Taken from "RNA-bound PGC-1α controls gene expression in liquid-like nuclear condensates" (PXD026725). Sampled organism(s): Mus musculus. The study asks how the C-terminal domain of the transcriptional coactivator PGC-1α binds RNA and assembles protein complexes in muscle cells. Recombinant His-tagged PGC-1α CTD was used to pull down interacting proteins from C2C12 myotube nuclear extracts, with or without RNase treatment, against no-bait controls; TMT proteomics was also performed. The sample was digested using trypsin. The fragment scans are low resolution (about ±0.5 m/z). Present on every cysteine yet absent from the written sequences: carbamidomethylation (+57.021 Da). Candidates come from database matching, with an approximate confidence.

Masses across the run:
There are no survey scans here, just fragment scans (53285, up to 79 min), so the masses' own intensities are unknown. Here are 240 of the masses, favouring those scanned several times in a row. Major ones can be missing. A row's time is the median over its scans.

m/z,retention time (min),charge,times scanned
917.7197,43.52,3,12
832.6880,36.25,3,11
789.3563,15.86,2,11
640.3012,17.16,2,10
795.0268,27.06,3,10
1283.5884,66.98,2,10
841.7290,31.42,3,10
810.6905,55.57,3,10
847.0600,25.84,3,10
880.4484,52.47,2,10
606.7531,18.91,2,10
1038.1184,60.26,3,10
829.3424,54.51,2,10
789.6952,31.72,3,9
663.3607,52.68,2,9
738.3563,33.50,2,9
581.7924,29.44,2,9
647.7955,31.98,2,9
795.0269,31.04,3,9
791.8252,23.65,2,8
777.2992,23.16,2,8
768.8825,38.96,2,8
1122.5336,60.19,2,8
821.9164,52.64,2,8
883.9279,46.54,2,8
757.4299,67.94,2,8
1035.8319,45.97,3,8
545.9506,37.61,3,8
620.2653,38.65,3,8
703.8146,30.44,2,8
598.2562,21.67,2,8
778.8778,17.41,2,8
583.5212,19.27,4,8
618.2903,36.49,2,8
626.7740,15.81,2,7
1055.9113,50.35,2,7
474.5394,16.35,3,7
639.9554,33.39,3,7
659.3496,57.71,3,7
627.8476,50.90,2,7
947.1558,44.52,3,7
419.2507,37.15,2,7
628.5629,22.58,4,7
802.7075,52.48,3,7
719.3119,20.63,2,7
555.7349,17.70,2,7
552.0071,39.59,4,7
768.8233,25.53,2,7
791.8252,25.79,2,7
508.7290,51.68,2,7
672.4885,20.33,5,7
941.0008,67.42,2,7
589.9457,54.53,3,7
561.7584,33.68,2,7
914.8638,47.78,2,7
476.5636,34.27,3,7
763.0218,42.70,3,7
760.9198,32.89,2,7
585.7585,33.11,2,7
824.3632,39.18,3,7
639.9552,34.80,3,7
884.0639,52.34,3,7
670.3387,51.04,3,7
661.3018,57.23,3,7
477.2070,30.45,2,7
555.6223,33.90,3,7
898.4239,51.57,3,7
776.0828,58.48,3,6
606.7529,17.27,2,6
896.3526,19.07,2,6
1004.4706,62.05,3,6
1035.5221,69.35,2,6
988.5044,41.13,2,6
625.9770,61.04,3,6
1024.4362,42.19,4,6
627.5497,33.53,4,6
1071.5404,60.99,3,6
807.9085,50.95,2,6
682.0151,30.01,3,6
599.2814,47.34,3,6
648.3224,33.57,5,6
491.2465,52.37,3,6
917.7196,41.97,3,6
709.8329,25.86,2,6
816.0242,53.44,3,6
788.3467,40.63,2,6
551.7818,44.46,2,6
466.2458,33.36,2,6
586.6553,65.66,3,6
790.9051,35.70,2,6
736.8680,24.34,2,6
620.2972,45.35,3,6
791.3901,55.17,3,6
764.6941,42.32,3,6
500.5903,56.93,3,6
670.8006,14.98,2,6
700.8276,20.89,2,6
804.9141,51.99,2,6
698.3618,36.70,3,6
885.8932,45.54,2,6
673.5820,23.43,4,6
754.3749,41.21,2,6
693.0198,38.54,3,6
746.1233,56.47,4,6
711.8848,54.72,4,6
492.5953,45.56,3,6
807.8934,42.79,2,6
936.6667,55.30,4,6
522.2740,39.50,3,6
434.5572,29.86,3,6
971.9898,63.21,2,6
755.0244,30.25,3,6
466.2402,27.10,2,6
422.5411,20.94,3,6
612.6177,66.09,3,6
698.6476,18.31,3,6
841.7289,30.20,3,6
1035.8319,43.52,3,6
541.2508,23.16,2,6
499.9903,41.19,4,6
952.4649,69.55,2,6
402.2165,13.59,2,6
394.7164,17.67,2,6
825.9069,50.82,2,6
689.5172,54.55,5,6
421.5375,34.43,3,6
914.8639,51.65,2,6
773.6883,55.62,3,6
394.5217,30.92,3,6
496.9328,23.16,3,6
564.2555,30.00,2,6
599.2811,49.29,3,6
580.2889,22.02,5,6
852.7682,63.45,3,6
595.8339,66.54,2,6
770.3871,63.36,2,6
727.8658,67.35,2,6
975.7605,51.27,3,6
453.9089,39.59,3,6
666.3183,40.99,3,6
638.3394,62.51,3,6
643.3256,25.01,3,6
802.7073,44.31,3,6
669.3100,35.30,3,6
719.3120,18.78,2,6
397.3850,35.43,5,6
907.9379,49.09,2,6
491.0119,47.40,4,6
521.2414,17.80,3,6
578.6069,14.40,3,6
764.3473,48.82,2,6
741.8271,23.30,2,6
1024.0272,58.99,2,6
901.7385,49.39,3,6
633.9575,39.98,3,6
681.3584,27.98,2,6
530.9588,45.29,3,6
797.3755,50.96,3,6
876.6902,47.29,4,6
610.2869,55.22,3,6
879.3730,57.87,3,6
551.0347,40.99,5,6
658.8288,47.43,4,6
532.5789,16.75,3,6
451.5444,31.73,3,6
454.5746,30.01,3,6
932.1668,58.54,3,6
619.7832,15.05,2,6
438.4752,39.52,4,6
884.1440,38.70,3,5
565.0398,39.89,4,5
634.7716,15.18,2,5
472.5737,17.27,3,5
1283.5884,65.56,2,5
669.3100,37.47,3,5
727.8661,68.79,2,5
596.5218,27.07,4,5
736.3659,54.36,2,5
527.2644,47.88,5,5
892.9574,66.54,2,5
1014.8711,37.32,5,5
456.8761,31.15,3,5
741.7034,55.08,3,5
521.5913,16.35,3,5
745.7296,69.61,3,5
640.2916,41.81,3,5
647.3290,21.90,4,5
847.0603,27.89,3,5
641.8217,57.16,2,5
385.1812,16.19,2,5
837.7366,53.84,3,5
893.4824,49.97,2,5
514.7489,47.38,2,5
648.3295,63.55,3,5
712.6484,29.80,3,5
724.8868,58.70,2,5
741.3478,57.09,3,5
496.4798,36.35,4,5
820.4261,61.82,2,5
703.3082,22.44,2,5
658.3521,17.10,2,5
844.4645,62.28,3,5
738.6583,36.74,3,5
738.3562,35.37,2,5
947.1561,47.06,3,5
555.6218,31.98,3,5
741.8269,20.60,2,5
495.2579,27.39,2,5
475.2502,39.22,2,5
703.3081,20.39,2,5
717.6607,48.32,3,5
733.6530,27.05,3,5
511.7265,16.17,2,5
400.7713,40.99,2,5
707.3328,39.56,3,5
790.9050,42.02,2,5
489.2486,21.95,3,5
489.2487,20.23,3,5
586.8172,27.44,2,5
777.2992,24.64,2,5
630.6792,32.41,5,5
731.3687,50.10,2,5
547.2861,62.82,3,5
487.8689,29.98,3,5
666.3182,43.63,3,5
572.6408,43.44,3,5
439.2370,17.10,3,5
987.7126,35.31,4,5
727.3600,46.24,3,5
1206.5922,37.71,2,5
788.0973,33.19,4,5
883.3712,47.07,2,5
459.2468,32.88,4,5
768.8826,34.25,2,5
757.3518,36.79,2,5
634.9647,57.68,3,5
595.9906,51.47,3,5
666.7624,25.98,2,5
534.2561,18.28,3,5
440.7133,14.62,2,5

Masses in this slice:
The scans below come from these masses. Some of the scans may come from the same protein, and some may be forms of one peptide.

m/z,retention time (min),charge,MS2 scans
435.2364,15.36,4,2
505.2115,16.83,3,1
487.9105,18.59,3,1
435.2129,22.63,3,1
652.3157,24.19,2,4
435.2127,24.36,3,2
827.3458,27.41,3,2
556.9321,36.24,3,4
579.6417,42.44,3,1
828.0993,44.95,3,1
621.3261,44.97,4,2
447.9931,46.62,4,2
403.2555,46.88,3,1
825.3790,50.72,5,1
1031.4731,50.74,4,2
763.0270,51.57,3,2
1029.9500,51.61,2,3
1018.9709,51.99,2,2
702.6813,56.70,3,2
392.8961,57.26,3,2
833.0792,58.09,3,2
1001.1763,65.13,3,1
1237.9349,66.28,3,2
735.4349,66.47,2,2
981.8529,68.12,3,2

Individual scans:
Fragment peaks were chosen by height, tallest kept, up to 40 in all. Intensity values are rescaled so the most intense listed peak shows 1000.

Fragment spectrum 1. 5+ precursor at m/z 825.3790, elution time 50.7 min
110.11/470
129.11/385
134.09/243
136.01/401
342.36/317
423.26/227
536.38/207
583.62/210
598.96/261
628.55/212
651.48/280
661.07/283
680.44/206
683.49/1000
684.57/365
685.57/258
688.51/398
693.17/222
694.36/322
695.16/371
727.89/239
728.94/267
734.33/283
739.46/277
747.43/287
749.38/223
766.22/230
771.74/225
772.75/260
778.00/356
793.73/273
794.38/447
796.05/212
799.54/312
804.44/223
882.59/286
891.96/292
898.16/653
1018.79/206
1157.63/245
Peaks accounted for: {"134.09": "y_1 +D", "734.33": "b_7", "898.16": "b_16^2", "694.36": "b_19^3 +QGT", "778.00": "b_21^3 +YS", "110.11": "immonium H", "136.01": "immonium Y"}
Putative peptide: HGTTHSLVIHDVRPEDQGTYSCQAGQDSADTQLLVDGD
Certainty: 60%
Not ruled out: another sequence or form (40%)
Source protein: Obscurin-like protein 1 (Obsl1, D3YYU8), if the peptide is right

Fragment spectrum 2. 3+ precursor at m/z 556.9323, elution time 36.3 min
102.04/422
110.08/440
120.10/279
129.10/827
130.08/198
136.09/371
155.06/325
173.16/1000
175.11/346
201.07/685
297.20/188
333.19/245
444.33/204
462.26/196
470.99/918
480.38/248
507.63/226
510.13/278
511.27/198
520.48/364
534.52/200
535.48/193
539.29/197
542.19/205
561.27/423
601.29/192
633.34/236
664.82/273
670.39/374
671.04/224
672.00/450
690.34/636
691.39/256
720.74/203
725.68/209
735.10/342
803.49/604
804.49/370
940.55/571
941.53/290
Peaks accounted for: {"175.11": "y_1 +R", "333.19": "y_3 +TG", "462.26": "y_4 +E", "561.27": "y_5 +V", "690.34": "y_6 +E", "803.49": "y_7 +L", "940.55": "y_8 +H", "470.99": "y_8^2", "520.48": "y_9^2 +V", "670.39": "y_12^2 +GQD", "735.10": "y_13^2 +E", "201.07": "b_2 +AE", "173.16": "a_2", "110.08": "immonium H", "691.39": "y_6 iso1", "804.49": "y_7 iso1", "941.53": "y_8 iso1"}
Putative peptide: AEEGQDVHLEVETGR
Certainty: 99%
Source protein: Obscurin-like protein 1 (Obsl1, D3YYU8)

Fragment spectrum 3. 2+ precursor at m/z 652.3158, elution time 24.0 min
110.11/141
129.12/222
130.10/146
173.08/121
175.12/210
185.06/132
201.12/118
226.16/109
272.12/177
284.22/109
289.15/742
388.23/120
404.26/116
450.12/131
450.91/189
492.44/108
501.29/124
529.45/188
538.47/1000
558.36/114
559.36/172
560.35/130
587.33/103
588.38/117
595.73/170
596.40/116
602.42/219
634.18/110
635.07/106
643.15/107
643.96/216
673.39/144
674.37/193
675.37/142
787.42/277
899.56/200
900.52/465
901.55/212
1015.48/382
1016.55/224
Peaks accounted for: {"175.12": "y_1 +R", "289.15": "y_2 +N", "587.33": "y_5 +GQL", "1015.48": "b_11", "272.12": "y_2-NH3", "1016.55": "b_11 iso1"}
Putative peptide: EPSTTSGGGQLNR
Certainty: 75%
Not ruled out: another sequence or form (25%)
Source protein: RAB11-binding protein RELCH (Relch, Q148V7), if the peptide is right

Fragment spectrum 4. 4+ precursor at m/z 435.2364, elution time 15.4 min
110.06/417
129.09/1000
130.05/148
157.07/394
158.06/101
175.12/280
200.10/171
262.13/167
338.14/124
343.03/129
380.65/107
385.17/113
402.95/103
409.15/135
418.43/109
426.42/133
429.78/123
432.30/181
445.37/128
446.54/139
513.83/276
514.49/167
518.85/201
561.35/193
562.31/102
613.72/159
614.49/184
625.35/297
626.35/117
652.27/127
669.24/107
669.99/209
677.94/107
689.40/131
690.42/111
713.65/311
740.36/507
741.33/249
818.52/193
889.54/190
Peaks accounted for: {"175.12": "y_1 +R", "262.13": "y_2 +S", "409.15": "y_3 +F", "741.33": "y_7", "677.94": "y_13^2", "740.36": "b_7", "157.07": "y_1-H2O", "129.09": "a_1", "426.42": "b_8-H2O^2 or y_8-H2O^2"}
Putative peptide: RVQLGSVEKSGSTFSR
Certainty: 90%
Source protein: Nephrin (Nphs1, Q9QZS7)

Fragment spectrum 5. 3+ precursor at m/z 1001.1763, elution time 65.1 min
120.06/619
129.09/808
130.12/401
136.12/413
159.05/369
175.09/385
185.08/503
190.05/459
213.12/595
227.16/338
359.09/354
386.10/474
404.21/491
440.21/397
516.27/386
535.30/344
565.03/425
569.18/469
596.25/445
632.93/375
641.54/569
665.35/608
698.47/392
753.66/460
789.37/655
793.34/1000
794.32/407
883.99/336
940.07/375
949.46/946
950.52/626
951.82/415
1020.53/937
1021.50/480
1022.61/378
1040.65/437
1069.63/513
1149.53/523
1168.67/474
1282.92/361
Peaks accounted for: {"175.09": "y_1 +R", "665.35": "y_5", "793.34": "y_6 +Q", "949.46": "y_8 +GV", "1020.53": "y_9 +A", "1149.53": "y_10 +E", "698.47": "b_6", "1069.63": "b_10", "535.30": "b_10^2", "641.54": "b_12^2 +VL", "1168.67": "b_11 or b_22^2", "159.05": "immonium W", "794.32": "y_6 iso1", "950.52": "y_8 iso1", "1021.50": "y_9 iso1"}
Putative peptide: KLDVLEGENAVLLVETQEAGVQGCWSR isolated at M+1
Certainty: 90%
Source protein: Obscurin-like protein 1 (Obsl1, D3YYU8)

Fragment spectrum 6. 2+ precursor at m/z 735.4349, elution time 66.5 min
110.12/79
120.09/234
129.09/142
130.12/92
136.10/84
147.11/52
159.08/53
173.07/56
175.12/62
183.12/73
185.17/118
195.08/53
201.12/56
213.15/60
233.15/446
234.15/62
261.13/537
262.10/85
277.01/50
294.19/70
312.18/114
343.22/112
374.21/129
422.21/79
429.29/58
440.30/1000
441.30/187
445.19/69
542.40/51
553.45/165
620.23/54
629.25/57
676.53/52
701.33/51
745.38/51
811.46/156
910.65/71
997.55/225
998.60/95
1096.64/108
Peaks accounted for: {"147.11": "y_1 +K", "343.22": "y_3 +PV", "440.30": "y_4 +P", "553.45": "y_5 +L", "811.46": "y_7 +EE", "910.65": "y_8 +V", "997.55": "y_9 +S", "1096.64": "y_10 +V", "261.13": "b_2 +IF", "374.21": "b_3 +I", "129.09": "y_1-H2O", "422.21": "y_4-H2O", "542.40": "b_5-H2O", "233.15": "a_2", "445.19": "a_4", "120.09": "immonium F", "441.30": "y_4 iso1", "998.60": "y_9 iso1"}
Putative peptide: IFIVSVEELPPVK
Certainty: 99%
Source protein: a variant or close relative of Obscurin-like protein 1 (Obsl1, D3YYU8)

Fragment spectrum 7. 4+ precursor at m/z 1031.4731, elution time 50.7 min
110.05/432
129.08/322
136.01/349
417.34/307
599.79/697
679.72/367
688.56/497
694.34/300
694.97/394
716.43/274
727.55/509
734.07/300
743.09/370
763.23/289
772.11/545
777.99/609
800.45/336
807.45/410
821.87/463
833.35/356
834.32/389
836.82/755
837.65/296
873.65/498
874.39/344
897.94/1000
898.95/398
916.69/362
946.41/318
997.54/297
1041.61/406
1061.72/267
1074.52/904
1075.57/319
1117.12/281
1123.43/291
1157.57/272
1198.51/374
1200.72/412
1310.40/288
Peaks accounted for: {"734.07": "b_7", "833.35": "b_8 +V", "417.34": "b_8^2", "946.41": "b_9 +I", "1198.51": "b_11 +HD", "599.79": "b_11^2", "727.55": "b_13^2 +VR", "694.34": "b_19^3", "777.99": "b_21^3 +YS", "916.69": "b_25^3", "997.54": "b_27^3 +QD", "716.43": "b_7-H2O", "1310.40": "b_23^2 or y_36^3", "110.05": "immonium H", "136.01": "immonium Y"}
Putative peptide: HGTTHSLVIHDVRPEDQGTYSCQAGQDSADTQLLVDGD
Certainty: 90%
Source protein: Obscurin-like protein 1 (Obsl1, D3YYU8)

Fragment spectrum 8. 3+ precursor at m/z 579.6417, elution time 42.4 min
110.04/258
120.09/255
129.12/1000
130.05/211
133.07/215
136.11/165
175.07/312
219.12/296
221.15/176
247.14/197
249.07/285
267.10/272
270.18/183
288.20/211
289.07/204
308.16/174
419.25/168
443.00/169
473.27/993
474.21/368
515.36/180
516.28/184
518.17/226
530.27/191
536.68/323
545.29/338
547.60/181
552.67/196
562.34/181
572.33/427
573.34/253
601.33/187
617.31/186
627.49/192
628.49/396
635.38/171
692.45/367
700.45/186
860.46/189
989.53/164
Peaks accounted for: {"175.07": "y_1 +R", "473.27": "y_4 +PNS", "572.33": "y_5 +V", "700.45": "y_6 +K", "860.46": "y_7 +C", "989.53": "y_8 +E", "601.33": "y_10^2 +VL", "536.68": "y_14^3", "267.10": "b_2 +EH", "219.12": "b_4^2 +GI", "635.38": "b_6 +VV", "249.07": "b_2-H2O", "419.25": "b_4-H2O", "617.31": "b_6-H2O", "110.04": "immonium H", "474.21": "y_4 iso1"}
Putative peptide: EHGIVVLECKVPNSR
Certainty: 99%
Source protein: Obscurin-like protein 1 (Obsl1, D3YYU8)

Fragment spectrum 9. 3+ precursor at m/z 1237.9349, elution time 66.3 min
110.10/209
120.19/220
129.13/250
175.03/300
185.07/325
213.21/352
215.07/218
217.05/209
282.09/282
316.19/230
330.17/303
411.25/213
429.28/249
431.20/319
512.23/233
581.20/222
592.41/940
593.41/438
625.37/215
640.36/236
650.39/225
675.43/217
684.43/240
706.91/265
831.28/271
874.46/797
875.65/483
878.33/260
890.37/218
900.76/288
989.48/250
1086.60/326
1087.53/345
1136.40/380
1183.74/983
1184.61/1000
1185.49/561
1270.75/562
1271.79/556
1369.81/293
Peaks accounted for: {"175.03": "y_1 +R", "874.46": "y_7", "989.48": "y_8 +D", "1086.60": "y_9 +P", "1183.74": "y_10 +P", "592.41": "y_10^2", "1270.75": "y_11 +S", "1369.81": "y_12 +V", "213.21": "b_2 +LV", "429.28": "b_4 +SE", "890.37": "b_17^2", "282.09": "b_3-H2O", "411.25": "b_4-H2O", "625.37": "b_6-H2O", "185.07": "a_2", "110.10": "immonium H", "120.19": "immonium F", "875.65": "y_7 iso1", "1271.79": "y_11 iso1"}
Putative peptide: LVSELTPLTVHEGDDATFQCEVSPPDAEVTWLR
Certainty: 90%
Source protein: Obscurin-like protein 1 (Obsl1, D3YYU8)

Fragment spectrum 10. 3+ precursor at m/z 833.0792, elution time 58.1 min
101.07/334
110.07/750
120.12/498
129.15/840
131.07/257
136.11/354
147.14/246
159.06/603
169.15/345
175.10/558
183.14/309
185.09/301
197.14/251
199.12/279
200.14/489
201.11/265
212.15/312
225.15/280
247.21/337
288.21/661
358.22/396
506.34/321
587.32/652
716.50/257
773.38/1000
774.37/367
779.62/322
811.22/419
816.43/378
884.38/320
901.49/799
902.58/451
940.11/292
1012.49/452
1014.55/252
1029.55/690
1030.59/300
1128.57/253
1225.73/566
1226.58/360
Peaks accounted for: {"175.10": "y_1 +R", "288.21": "y_2 +L", "587.32": "y_5 +GLE", "716.50": "y_6 +E", "773.38": "y_7 +G", "901.49": "y_8 +Q", "1029.55": "y_9 +Q", "1225.73": "y_11 +PV", "811.22": "y_15^2", "358.22": "b_4", "1014.55": "b_9", "212.15": "b_3-H2O", "131.07": "a_2", "1128.57": "y_10 or b_10", "110.07": "immonium H", "120.12": "immonium F", "774.37": "y_7 iso1", "902.58": "y_8 iso1", "1030.59": "y_9 iso1", "1226.58": "y_11 iso1"}
Putative peptide: ASAQVFWSHNGSPVQQGEGLELR
Certainty: 99%
Source protein: Obscurin-like protein 1 (Obsl1, D3YYU8)

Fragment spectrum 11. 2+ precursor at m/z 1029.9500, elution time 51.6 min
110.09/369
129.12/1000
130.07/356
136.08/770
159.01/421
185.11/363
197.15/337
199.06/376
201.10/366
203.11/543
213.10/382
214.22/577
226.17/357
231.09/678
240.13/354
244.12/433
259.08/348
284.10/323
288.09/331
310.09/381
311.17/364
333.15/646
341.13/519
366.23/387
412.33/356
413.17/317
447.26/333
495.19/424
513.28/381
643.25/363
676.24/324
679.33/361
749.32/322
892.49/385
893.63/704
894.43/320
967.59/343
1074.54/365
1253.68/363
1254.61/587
Peaks accounted for: {"333.15": "y_3 +TGR", "676.24": "y_6 +TEI", "892.49": "y_8 +SE", "1254.61": "b_12", "214.22": "y_2-H2O", "284.10": "b_3-H2O", "341.13": "b_4-H2O", "513.28": "b_6-H2O", "159.01": "a_2"}
Putative peptide: EGDGATFECTVSETEITGR
Certainty: 90%
Source protein: Obscurin-like protein 1 (Obsl1, D3YYU8)

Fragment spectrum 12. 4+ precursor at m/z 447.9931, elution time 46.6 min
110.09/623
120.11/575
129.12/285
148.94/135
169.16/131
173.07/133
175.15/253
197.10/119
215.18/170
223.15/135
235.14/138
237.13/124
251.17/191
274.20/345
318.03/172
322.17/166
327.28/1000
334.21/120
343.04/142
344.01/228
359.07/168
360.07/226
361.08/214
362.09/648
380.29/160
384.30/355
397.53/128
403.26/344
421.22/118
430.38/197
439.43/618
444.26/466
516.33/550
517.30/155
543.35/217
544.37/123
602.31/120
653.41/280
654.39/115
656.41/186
Peaks accounted for: {"175.15": "y_1 +R", "444.26": "y_4 +PTA", "543.35": "y_5 +V", "656.41": "y_6 +L", "322.17": "b_3 +SPH", "421.22": "b_4 +V", "334.21": "b_6^2 +VF", "403.26": "b_4-H2O", "110.09": "immonium H", "120.11": "immonium F"}
Putative peptide: SPHVVFNGSAHLVPTAR
Certainty: 99%
Source protein: Obscurin-like protein 1 (Obsl1, D3YYU8)

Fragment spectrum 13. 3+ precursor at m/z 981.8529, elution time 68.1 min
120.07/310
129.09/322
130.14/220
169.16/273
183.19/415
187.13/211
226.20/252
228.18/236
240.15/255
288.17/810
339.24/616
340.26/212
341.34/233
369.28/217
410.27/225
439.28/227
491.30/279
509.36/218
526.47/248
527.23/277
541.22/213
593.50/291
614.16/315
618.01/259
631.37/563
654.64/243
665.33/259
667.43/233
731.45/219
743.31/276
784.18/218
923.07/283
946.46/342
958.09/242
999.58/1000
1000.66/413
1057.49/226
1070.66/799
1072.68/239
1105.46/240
Peaks accounted for: {"288.17": "y_2 +LR", "631.37": "y_5 +PMD", "999.58": "y_9", "1070.66": "y_10 +A", "491.30": "b_9^2", "1000.66": "y_9 iso1"}
Putative peptide: VNHMPSTVDVATALPLQVAPTAVPMDLR
Certainty: 60%
Not ruled out: another sequence or form (40%)
Source protein: Histone deacetylase 4 (Hdac4, Q6NZM9), if the peptide is right

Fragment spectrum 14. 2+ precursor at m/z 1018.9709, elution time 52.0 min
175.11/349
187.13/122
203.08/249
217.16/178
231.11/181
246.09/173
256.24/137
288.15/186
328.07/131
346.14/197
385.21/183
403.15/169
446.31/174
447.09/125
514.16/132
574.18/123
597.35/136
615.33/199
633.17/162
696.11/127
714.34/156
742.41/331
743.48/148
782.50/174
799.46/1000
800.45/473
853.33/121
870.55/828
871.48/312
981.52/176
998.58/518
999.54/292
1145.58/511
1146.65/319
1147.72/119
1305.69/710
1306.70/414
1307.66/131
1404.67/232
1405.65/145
Peaks accounted for: {"175.11": "y_1 +R", "246.09": "y_2 +A", "446.31": "y_4 +SL", "742.41": "y_7 +PAQ", "799.46": "y_8 +G", "870.55": "y_9 +A", "998.58": "y_10 +Q", "1145.58": "y_11 +F", "1305.69": "y_12 +C", "1404.67": "y_13 +V", "231.11": "b_2 +TE", "346.14": "b_3 +D", "633.17": "b_6 +TGE", "782.50": "y_8-NH3", "981.52": "y_10-NH3", "328.07": "b_3-H2O", "615.33": "b_6-H2O", "714.34": "b_7-H2O", "203.08": "a_2", "743.48": "y_7 iso1", "800.45": "y_8 iso1", "871.48": "y_9 iso1", "999.54": "y_10 iso1", "1146.65": "y_11 iso1", "1306.70": "y_12 iso1", "1405.65": "y_13 iso1"}
Putative peptide: TEDTGEVCFQAGPAQSLAR
Certainty: 99%
Source protein: Obscurin-like protein 1 (Obsl1, D3YYU8)

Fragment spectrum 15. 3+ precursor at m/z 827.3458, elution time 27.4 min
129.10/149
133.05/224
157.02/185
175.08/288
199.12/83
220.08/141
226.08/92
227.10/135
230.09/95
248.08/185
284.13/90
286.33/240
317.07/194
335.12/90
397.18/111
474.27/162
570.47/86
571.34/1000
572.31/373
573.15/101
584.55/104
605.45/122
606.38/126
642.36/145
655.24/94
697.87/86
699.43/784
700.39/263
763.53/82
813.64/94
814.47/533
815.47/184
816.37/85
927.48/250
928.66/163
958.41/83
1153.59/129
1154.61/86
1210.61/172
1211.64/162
Peaks accounted for: {"175.08": "y_1 +R", "474.27": "y_5", "571.34": "y_6 +P", "286.33": "y_6^2", "642.36": "y_7 +A", "699.43": "y_8 +G", "814.47": "y_9 +D", "927.48": "y_10 +L", "1153.59": "y_12 +PE", "1210.61": "y_13 +G", "958.41": "y_21^2", "248.08": "b_2 +CS", "335.12": "b_3 +S", "157.02": "y_1-H2O", "230.09": "b_2-H2O", "317.07": "b_3-H2O", "655.24": "b_15-H2O^2", "133.05": "a_1", "220.08": "a_2", "572.31": "y_6 iso1", "700.39": "y_8 iso1", "815.47": "y_9 iso1", "928.66": "y_10 iso1", "1154.61": "y_12 iso1", "1211.64": "y_13 iso1"}
Putative peptide: CSSSSGGGSSGDEDGPELDGAPGGGKR
Certainty: 99%
Source protein: Protein RCC2 (Rcc2, Q8BK67)

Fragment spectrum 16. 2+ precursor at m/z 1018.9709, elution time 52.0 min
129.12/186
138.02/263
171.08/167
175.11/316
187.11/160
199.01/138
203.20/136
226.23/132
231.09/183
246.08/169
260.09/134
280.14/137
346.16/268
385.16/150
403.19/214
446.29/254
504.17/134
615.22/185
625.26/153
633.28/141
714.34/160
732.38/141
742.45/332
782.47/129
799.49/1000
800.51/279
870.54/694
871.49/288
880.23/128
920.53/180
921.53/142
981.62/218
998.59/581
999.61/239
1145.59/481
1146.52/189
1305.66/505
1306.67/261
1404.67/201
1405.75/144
Same precursor as scan 14 and at about the same time. Recurring here: that scan's y_4, y_7, y_8, y_9, y_10, y_11, y_12 and y_13.
Peaks accounted for: {"175.11": "y_1 +R", "246.08": "y_2 +A", "446.29": "y_4 +SL", "742.45": "y_7 +PAQ", "799.49": "y_8 +G", "870.54": "y_9 +A", "998.59": "y_10 +Q", "1145.59": "y_11 +F", "1305.66": "y_12 +C", "1404.67": "y_13 +V", "231.09": "b_2 +TE", "346.16": "b_3 +D", "504.17": "b_5 +TG", "633.28": "b_6 +E", "732.38": "b_7 +V", "782.47": "y_8-NH3", "981.62": "y_10-NH3", "615.22": "b_6-H2O", "714.34": "b_7-H2O", "203.20": "a_2", "800.51": "y_8 iso1", "871.49": "y_9 iso1", "999.61": "y_10 iso1", "1146.52": "y_11 iso1", "1306.67": "y_12 iso1", "1405.75": "y_13 iso1"}
Putative peptide: TEDTGEVCFQAGPAQSLAR
Certainty: 98%
Source protein: Obscurin-like protein 1 (Obsl1, D3YYU8)

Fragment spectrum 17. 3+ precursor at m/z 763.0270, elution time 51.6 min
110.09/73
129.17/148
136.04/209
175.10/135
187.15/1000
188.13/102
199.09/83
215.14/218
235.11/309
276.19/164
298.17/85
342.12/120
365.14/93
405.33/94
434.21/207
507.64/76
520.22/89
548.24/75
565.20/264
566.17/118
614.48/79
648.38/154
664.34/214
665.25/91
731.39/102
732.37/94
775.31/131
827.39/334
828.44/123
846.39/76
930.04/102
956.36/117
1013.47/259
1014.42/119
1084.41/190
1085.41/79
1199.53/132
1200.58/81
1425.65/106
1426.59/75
Peaks accounted for: {"175.10": "y_1 +R", "276.19": "y_2 +T", "405.33": "y_3 +E", "565.20": "y_4 +C", "664.34": "y_5 +V", "827.39": "y_6 +Y", "956.36": "y_7 +E", "1013.47": "y_8 +G", "507.64": "y_8^2", "1084.41": "y_9 +A", "1199.53": "y_10 +D", "1425.65": "y_12 +PE", "930.04": "y_16^2", "215.14": "b_2 +TL", "548.24": "y_4-NH3", "298.17": "b_3-H2O", "187.15": "a_2", "110.09": "immonium H", "136.04": "immonium Y", "566.17": "y_4 iso1", "665.25": "y_5 iso1", "828.44": "y_6 iso1", "1014.42": "y_8 iso1", "1085.41": "y_9 iso1", "1200.58": "y_10 iso1", "1426.59": "y_12 iso1"}
Putative peptide: TLTLPHAQPEDAGEYVCETR
Certainty: 99%
Source protein: Obscurin-like protein 1 (Obsl1, D3YYU8)

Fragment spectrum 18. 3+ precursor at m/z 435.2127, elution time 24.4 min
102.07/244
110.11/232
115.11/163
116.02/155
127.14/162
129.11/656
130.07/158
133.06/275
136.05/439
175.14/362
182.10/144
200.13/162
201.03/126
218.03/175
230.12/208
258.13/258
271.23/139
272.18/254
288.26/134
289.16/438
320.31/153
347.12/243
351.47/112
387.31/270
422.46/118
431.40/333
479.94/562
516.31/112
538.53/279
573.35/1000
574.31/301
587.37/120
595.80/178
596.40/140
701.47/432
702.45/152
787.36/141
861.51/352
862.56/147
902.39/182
Peaks accounted for: {"175.14": "y_1 +R", "289.16": "y_2 +N", "587.37": "y_5 +GQL", "701.47": "y_7 +GG", "351.47": "y_7^2", "516.31": "b_5", "902.39": "b_10", "271.23": "y_2-H2O", "272.18": "y_2-NH3", "102.07": "a_1", "702.45": "y_7 iso1"}
Putative peptide: EPSTTSGGGQLNR
Certainty: 99%
Source protein: RAB11-binding protein RELCH (Relch, Q148V7)

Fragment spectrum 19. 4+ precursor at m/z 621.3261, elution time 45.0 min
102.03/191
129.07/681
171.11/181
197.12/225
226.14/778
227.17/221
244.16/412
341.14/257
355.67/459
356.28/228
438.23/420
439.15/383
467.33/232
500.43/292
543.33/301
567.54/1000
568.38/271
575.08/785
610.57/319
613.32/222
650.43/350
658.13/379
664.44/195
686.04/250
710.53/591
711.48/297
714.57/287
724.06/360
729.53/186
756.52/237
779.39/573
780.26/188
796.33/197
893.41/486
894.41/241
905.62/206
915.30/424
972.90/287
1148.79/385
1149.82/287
Peaks accounted for: {"244.16": "y_2 +PK", "500.43": "y_5 +KGA", "613.32": "y_6 +L", "710.53": "y_7 +P", "1148.79": "y_11", "575.08": "y_11^2", "915.30": "y_17^2", "610.57": "y_17^3", "972.90": "y_18^2 +D", "724.06": "y_20^3 +PQ", "756.52": "y_21^3 +P", "129.07": "y_1-H2O", "226.14": "y_2-H2O", "102.03": "a_1", "711.48": "y_7 iso1", "1149.82": "y_11 iso1"}
Putative peptide: ESPPQDPDENPKPVLEPLKGAPK
Certainty: 90%
Source protein: Obscurin-like protein 1 (Obsl1, D3YYU8)

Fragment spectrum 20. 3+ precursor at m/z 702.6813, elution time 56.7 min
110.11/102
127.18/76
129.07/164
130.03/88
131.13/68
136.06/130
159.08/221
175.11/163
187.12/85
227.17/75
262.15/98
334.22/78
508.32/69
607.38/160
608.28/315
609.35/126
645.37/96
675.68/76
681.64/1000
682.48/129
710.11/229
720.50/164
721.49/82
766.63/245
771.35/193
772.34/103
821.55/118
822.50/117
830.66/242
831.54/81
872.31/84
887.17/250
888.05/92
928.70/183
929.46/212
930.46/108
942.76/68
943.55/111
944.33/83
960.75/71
Peaks accounted for: {"175.11": "y_1 +R", "262.15": "y_2 +S", "608.28": "y_5 +GCE", "771.35": "y_6 +Y", "872.31": "y_7 +T", "929.46": "y_8 +G", "508.32": "b_5", "607.38": "b_6 +V", "720.50": "b_7 +L", "110.11": "immonium H", "136.06": "immonium Y", "609.35": "y_5 iso1", "721.49": "b_7 iso1", "772.34": "y_6 iso1", "930.46": "y_8 iso1"}
Putative peptide: LSIHGVLLTDQGTYGCESR
Certainty: 99%
Source protein: Obscurin-like protein 1 (Obsl1, D3YYU8)

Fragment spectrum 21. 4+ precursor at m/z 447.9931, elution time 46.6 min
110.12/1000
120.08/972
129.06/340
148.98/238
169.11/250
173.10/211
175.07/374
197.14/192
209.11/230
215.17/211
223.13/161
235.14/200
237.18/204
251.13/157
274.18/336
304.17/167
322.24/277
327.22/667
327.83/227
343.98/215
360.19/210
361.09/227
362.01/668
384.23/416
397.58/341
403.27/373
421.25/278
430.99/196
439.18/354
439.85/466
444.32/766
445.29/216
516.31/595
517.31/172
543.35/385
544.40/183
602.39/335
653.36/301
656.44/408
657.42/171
The same precursor as scan 12 and at about the same time. Recurring here: scan 12's b_3, b_4, y_1, y_4, y_5 and y_6.
Peaks accounted for: {"175.07": "y_1 +R", "444.32": "y_4 +PTA", "543.35": "y_5 +V", "656.44": "y_6 +L", "322.24": "b_3 +SPH", "421.25": "b_4 +V", "304.17": "b_3-H2O", "403.27": "b_4-H2O", "110.12": "immonium H", "120.08": "immonium F", "445.29": "y_4 iso1", "544.40": "y_5 iso1", "657.42": "y_6 iso1"}
Putative peptide: SPHVVFNGSAHLVPTAR
Certainty: 90%
Source protein: Obscurin-like protein 1 (Obsl1, D3YYU8)

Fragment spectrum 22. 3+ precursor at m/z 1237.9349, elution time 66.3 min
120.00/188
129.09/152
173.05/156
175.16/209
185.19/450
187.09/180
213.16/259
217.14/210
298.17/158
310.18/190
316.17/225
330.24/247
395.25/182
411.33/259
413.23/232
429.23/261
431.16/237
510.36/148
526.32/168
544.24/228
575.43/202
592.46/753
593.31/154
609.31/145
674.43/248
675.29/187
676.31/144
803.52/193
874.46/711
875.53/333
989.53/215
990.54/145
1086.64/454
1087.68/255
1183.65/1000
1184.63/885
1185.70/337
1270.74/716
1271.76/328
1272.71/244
The same precursor as scan 9 and at about the same time. Shared peaks include that scan's b_4, y_1, y_7, y_8, y_9, y_10, y_10^2 and y_11.
Peaks accounted for: {"175.16": "y_1 +R", "575.43": "y_4 +TWL", "674.43": "y_5 +V", "803.52": "y_6 +E", "874.46": "y_7 +A", "989.53": "y_8 +D", "1086.64": "y_9 +P", "1183.65": "y_10 +P", "592.46": "y_10^2", "1270.74": "y_11 +S", "213.16": "b_2 +LV", "429.23": "b_4 +SE", "411.33": "b_4-H2O", "185.19": "a_2", "120.00": "immonium F", "875.53": "y_7 iso1", "990.54": "y_8 iso1", "1087.68": "y_9 iso1", "1184.63": "y_10 iso1", "1271.76": "y_11 iso1"}
Putative peptide: LVSELTPLTVHEGDDATFQCEVSPPDAEVTWLR
Certainty: 90%
Source protein: Obscurin-like protein 1 (Obsl1, D3YYU8)

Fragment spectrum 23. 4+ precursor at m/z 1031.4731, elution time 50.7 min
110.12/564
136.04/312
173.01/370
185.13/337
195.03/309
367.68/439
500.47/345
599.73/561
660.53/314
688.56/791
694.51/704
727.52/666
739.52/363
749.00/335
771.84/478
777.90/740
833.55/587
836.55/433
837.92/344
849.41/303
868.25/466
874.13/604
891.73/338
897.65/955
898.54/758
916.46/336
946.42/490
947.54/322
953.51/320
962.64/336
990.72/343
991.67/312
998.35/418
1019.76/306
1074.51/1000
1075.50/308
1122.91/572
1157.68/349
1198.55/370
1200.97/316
Same precursor as scan 7 and at about the same time. Recurring here: scan 7's b_8, b_9, b_11, b_11^2, b_13^2, b_19^3 and b_21^3.
Peaks accounted for: {"195.03": "b_2 +HG", "367.68": "b_7^2", "833.55": "b_8 +V", "946.42": "b_9 +I", "1198.55": "b_11 +HD", "599.73": "b_11^2", "727.52": "b_13^2 +VR", "990.72": "b_18^2", "694.51": "b_19^3 +T", "1122.91": "b_20^2 +Y", "749.00": "b_20^3", "777.90": "b_21^3 +S", "110.12": "immonium H", "136.04": "immonium Y", "947.54": "b_9 iso1"}
Putative peptide: HGTTHSLVIHDVRPEDQGTYSCQAGQDSADTQLLVDGD
Certainty: 90%
Source protein: Obscurin-like protein 1 (Obsl1, D3YYU8)

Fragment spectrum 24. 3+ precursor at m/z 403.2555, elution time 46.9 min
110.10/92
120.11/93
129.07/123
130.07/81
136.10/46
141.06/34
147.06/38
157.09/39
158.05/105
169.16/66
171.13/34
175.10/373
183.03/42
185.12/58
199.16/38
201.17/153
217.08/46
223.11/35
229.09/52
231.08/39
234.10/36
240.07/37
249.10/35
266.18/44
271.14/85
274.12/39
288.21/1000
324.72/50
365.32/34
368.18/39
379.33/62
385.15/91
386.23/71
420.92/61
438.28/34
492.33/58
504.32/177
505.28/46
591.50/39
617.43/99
Peaks accounted for: {"175.10": "y_1 +R", "288.21": "y_2 +L", "504.32": "y_4 +SE", "617.43": "y_5 +L", "266.18": "b_2 +KH", "379.33": "b_3 +I", "492.33": "b_4 +L", "591.50": "b_5 +V", "157.09": "y_1-H2O", "158.05": "y_1-NH3", "271.14": "y_2-NH3", "249.10": "b_2-NH3", "110.10": "immonium H", "505.28": "y_4 iso1"}
Putative peptide: KHILVLSELR
Certainty: 99%
Source protein: Obscurin-like protein 1 (Obsl1, D3YYU8)

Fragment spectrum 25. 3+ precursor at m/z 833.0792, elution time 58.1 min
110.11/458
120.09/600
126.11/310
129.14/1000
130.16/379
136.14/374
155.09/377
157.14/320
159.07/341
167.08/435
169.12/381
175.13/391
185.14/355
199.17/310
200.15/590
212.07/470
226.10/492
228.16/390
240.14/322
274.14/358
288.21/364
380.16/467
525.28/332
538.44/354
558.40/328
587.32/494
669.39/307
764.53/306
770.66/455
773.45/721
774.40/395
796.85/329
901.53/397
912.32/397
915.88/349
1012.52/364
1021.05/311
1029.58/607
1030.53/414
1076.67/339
The same precursor as scan 10 and at about the same time. Recurring here: scan 10's y_1, y_2, y_5, y_7, y_8 and y_9.
Peaks accounted for: {"175.13": "y_1 +R", "288.21": "y_2 +L", "587.32": "y_5 +GLE", "773.45": "y_7 +GE", "901.53": "y_8 +Q", "1029.58": "y_9 +Q", "1021.05": "y_18^2", "157.14": "y_1-H2O", "110.11": "immonium H", "120.09": "immonium F", "774.40": "y_7 iso1", "1030.53": "y_9 iso1"}
Putative peptide: ASAQVFWSHNGSPVQQGEGLELR
Certainty: 90%
Source protein: Obscurin-like protein 1 (Obsl1, D3YYU8)

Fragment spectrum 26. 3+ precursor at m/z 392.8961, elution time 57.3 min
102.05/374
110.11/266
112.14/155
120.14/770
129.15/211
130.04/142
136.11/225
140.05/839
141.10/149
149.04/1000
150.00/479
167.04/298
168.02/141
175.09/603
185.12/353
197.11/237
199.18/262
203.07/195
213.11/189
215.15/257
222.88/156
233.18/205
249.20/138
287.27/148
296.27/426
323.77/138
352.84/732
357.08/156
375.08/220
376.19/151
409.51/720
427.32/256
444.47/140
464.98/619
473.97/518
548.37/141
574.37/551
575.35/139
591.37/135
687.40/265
Peaks accounted for: {"175.09": "y_1 +R", "444.47": "y_3 +LR", "222.88": "y_3^2", "591.37": "y_4 +F", "296.27": "y_4^2", "352.84": "y_5^2 +L", "409.51": "y_6^2 +L", "473.97": "y_7^2 +E", "427.32": "y_3-NH3", "213.11": "b_2-H2O", "102.05": "a_1", "203.07": "a_2", "120.14": "immonium F"}
Putative peptide: ETELLFLRR
Certainty: 99%
Source protein: Obscurin-like protein 1 (Obsl1, D3YYU8)

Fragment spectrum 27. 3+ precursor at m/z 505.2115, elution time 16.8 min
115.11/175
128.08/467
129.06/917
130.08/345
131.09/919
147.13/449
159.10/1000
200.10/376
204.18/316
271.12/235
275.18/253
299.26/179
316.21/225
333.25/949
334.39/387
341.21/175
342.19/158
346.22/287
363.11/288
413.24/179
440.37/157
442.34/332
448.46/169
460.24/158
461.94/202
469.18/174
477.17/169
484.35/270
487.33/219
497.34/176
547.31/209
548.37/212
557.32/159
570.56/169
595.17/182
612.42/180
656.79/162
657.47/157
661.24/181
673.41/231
Peaks accounted for: {"159.10": "immonium W"}
Putative peptide: NEYEESQWTGDR
Certainty: 40%
Not ruled out: DESKSSEDSSAEDK (15%); another sequence or form (45%)
The evidence is split between these peptides.
Source protein: Nephrin (Nphs1, Q9QZS7), if the peptide is right

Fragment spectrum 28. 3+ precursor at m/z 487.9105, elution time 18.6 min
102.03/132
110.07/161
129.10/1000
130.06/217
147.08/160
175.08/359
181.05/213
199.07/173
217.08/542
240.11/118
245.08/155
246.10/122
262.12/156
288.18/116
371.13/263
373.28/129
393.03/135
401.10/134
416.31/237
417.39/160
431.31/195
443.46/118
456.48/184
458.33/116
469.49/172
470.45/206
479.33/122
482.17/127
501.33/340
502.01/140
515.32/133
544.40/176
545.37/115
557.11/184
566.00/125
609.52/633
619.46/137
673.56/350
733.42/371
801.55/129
Peaks accounted for: {"175.08": "y_1 +R", "416.31": "y_3 +LQ", "544.40": "y_4 +K", "673.56": "y_5 +E", "801.55": "y_6 +K", "501.33": "y_8^2 +AE", "566.00": "y_9^2 +E", "609.52": "y_10^2 +S", "245.08": "b_2 +DE", "217.08": "a_2", "482.17": "precursor-H2O^3"}
Putative peptide: DESEAEKEKLQR
Certainty: 99%
Source protein: Protein RCC2 (Rcc2, Q8BK67)

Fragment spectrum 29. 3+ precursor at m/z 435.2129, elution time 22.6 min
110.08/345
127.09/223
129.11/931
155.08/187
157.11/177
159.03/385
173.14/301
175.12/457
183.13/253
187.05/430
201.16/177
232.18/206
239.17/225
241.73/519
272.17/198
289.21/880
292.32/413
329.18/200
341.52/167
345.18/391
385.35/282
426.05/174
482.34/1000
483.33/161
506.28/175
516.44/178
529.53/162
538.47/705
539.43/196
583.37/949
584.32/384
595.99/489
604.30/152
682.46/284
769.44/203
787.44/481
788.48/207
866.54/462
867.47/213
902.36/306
The same precursor as scan 18, but 2 min earlier. Shared peaks include that scan's b_5, b_10, y_1 and y_2.
Peaks accounted for: {"175.12": "y_1 +R", "289.21": "y_2 +N", "516.44": "b_5", "902.36": "b_10", "157.11": "y_1-H2O", "272.17": "y_2-NH3"}
Putative peptide: EPSTTSGGGQLNR
Certainty: 85%
Not ruled out: MGYHFELPGPR (10%)
The evidence is split between these peptides.
Source protein: RAB11-binding protein RELCH (Relch, Q148V7)

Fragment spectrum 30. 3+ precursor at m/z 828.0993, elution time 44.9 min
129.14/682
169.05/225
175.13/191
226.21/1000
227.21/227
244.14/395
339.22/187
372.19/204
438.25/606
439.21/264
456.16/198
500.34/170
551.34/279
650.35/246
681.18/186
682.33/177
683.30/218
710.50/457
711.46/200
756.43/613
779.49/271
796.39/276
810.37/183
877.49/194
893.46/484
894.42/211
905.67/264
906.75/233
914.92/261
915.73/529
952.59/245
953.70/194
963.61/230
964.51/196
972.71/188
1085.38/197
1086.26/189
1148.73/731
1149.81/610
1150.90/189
Same neutral mass as scan 19, in a different charge state and at about the same time. Recurring here: that scan's y_2, y_5, y_7, y_11, y_17^2, y_18^2 and y_21^3.
Peaks accounted for: {"244.14": "y_2 +PK", "372.19": "y_4 +GA", "500.34": "y_5 +K", "710.50": "y_7 +PL", "952.59": "y_9 +LE", "1148.73": "y_11 +PV", "914.92": "y_17^2", "972.71": "y_18^2 +D", "1085.38": "y_20^2 +PQ", "756.43": "y_21^3 +P", "129.14": "y_1-H2O", "226.21": "y_2-H2O", "963.61": "y_18-H2O^2", "711.46": "y_7 iso1", "1149.81": "y_11 iso1"}
Putative peptide: ESPPQDPDENPKPVLEPLKGAPK
Certainty: 90%
Source protein: Obscurin-like protein 1 (Obsl1, D3YYU8)

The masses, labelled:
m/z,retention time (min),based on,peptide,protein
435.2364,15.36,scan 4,RVQLGSVEKSGSTFSR,Nphs1
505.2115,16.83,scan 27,NEYEESQWTGDR (only a guess),"Nphs1, if the peptide is right"
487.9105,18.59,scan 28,DESEAEKEKLQR,Rcc2
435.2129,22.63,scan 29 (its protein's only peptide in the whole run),EPSTTSGGGQLNR,Relch (rests on one peptide)
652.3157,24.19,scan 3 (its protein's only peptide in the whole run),EPSTTSGGGQLNR (uncertain),"Relch, if the peptide is right (rests on one peptide)"
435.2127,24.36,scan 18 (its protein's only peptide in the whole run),EPSTTSGGGQLNR,Relch (rests on one peptide)
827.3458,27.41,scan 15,CSSSSGGGSSGDEDGPELDGAPGGGKR,Rcc2
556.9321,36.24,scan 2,AEEGQDVHLEVETGR,Obsl1
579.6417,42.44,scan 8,EHGIVVLECKVPNSR,Obsl1
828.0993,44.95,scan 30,ESPPQDPDENPKPVLEPLKGAPK,Obsl1
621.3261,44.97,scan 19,ESPPQDPDENPKPVLEPLKGAPK,Obsl1
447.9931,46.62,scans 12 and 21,SPHVVFNGSAHLVPTAR,Obsl1
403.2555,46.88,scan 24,KHILVLSELR,Obsl1
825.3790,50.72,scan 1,HGTTHSLVIHDVRPEDQGTYSCQAGQDSADTQLLVDGD (uncertain),"Obsl1, if the peptide is right"
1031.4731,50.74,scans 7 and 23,HGTTHSLVIHDVRPEDQGTYSCQAGQDSADTQLLVDGD,Obsl1
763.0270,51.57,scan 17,TLTLPHAQPEDAGEYVCETR,Obsl1
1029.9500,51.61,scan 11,EGDGATFECTVSETEITGR,Obsl1
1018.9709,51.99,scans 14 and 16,TEDTGEVCFQAGPAQSLAR,Obsl1
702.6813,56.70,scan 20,LSIHGVLLTDQGTYGCESR,Obsl1
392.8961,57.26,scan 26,ETELLFLRR,Obsl1
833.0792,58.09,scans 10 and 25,ASAQVFWSHNGSPVQQGEGLELR,Obsl1
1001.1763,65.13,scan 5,KLDVLEGENAVLLVETQEAGVQGCWSR isolated at M+1,Obsl1
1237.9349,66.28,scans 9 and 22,LVSELTPLTVHEGDDATFQCEVSPPDAEVTWLR,Obsl1
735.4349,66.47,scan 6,IFIVSVEELPPVK,a variant or close relative of Obsl1
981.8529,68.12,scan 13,VNHMPSTVDVATALPLQVAPTAVPMDLR (uncertain),"Hdac4, if the peptide is right"

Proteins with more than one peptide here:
- Scans 2, 5, 6, 7, 8, 9, 10, 11, 12, 14, 16, 17, 19, 20, 21, 22, 23, 24, 25, 26 and 30: 15 peptides of Obscurin-like protein 1 (Obsl1, D3YYU8) or of its close relatives. Scan 1 may belong here too.
- Scans 15 and 28: 2 peptides of Protein RCC2 (Rcc2, Q8BK67). These scans cover residues 40-66 and 500-511 of its 520 residues.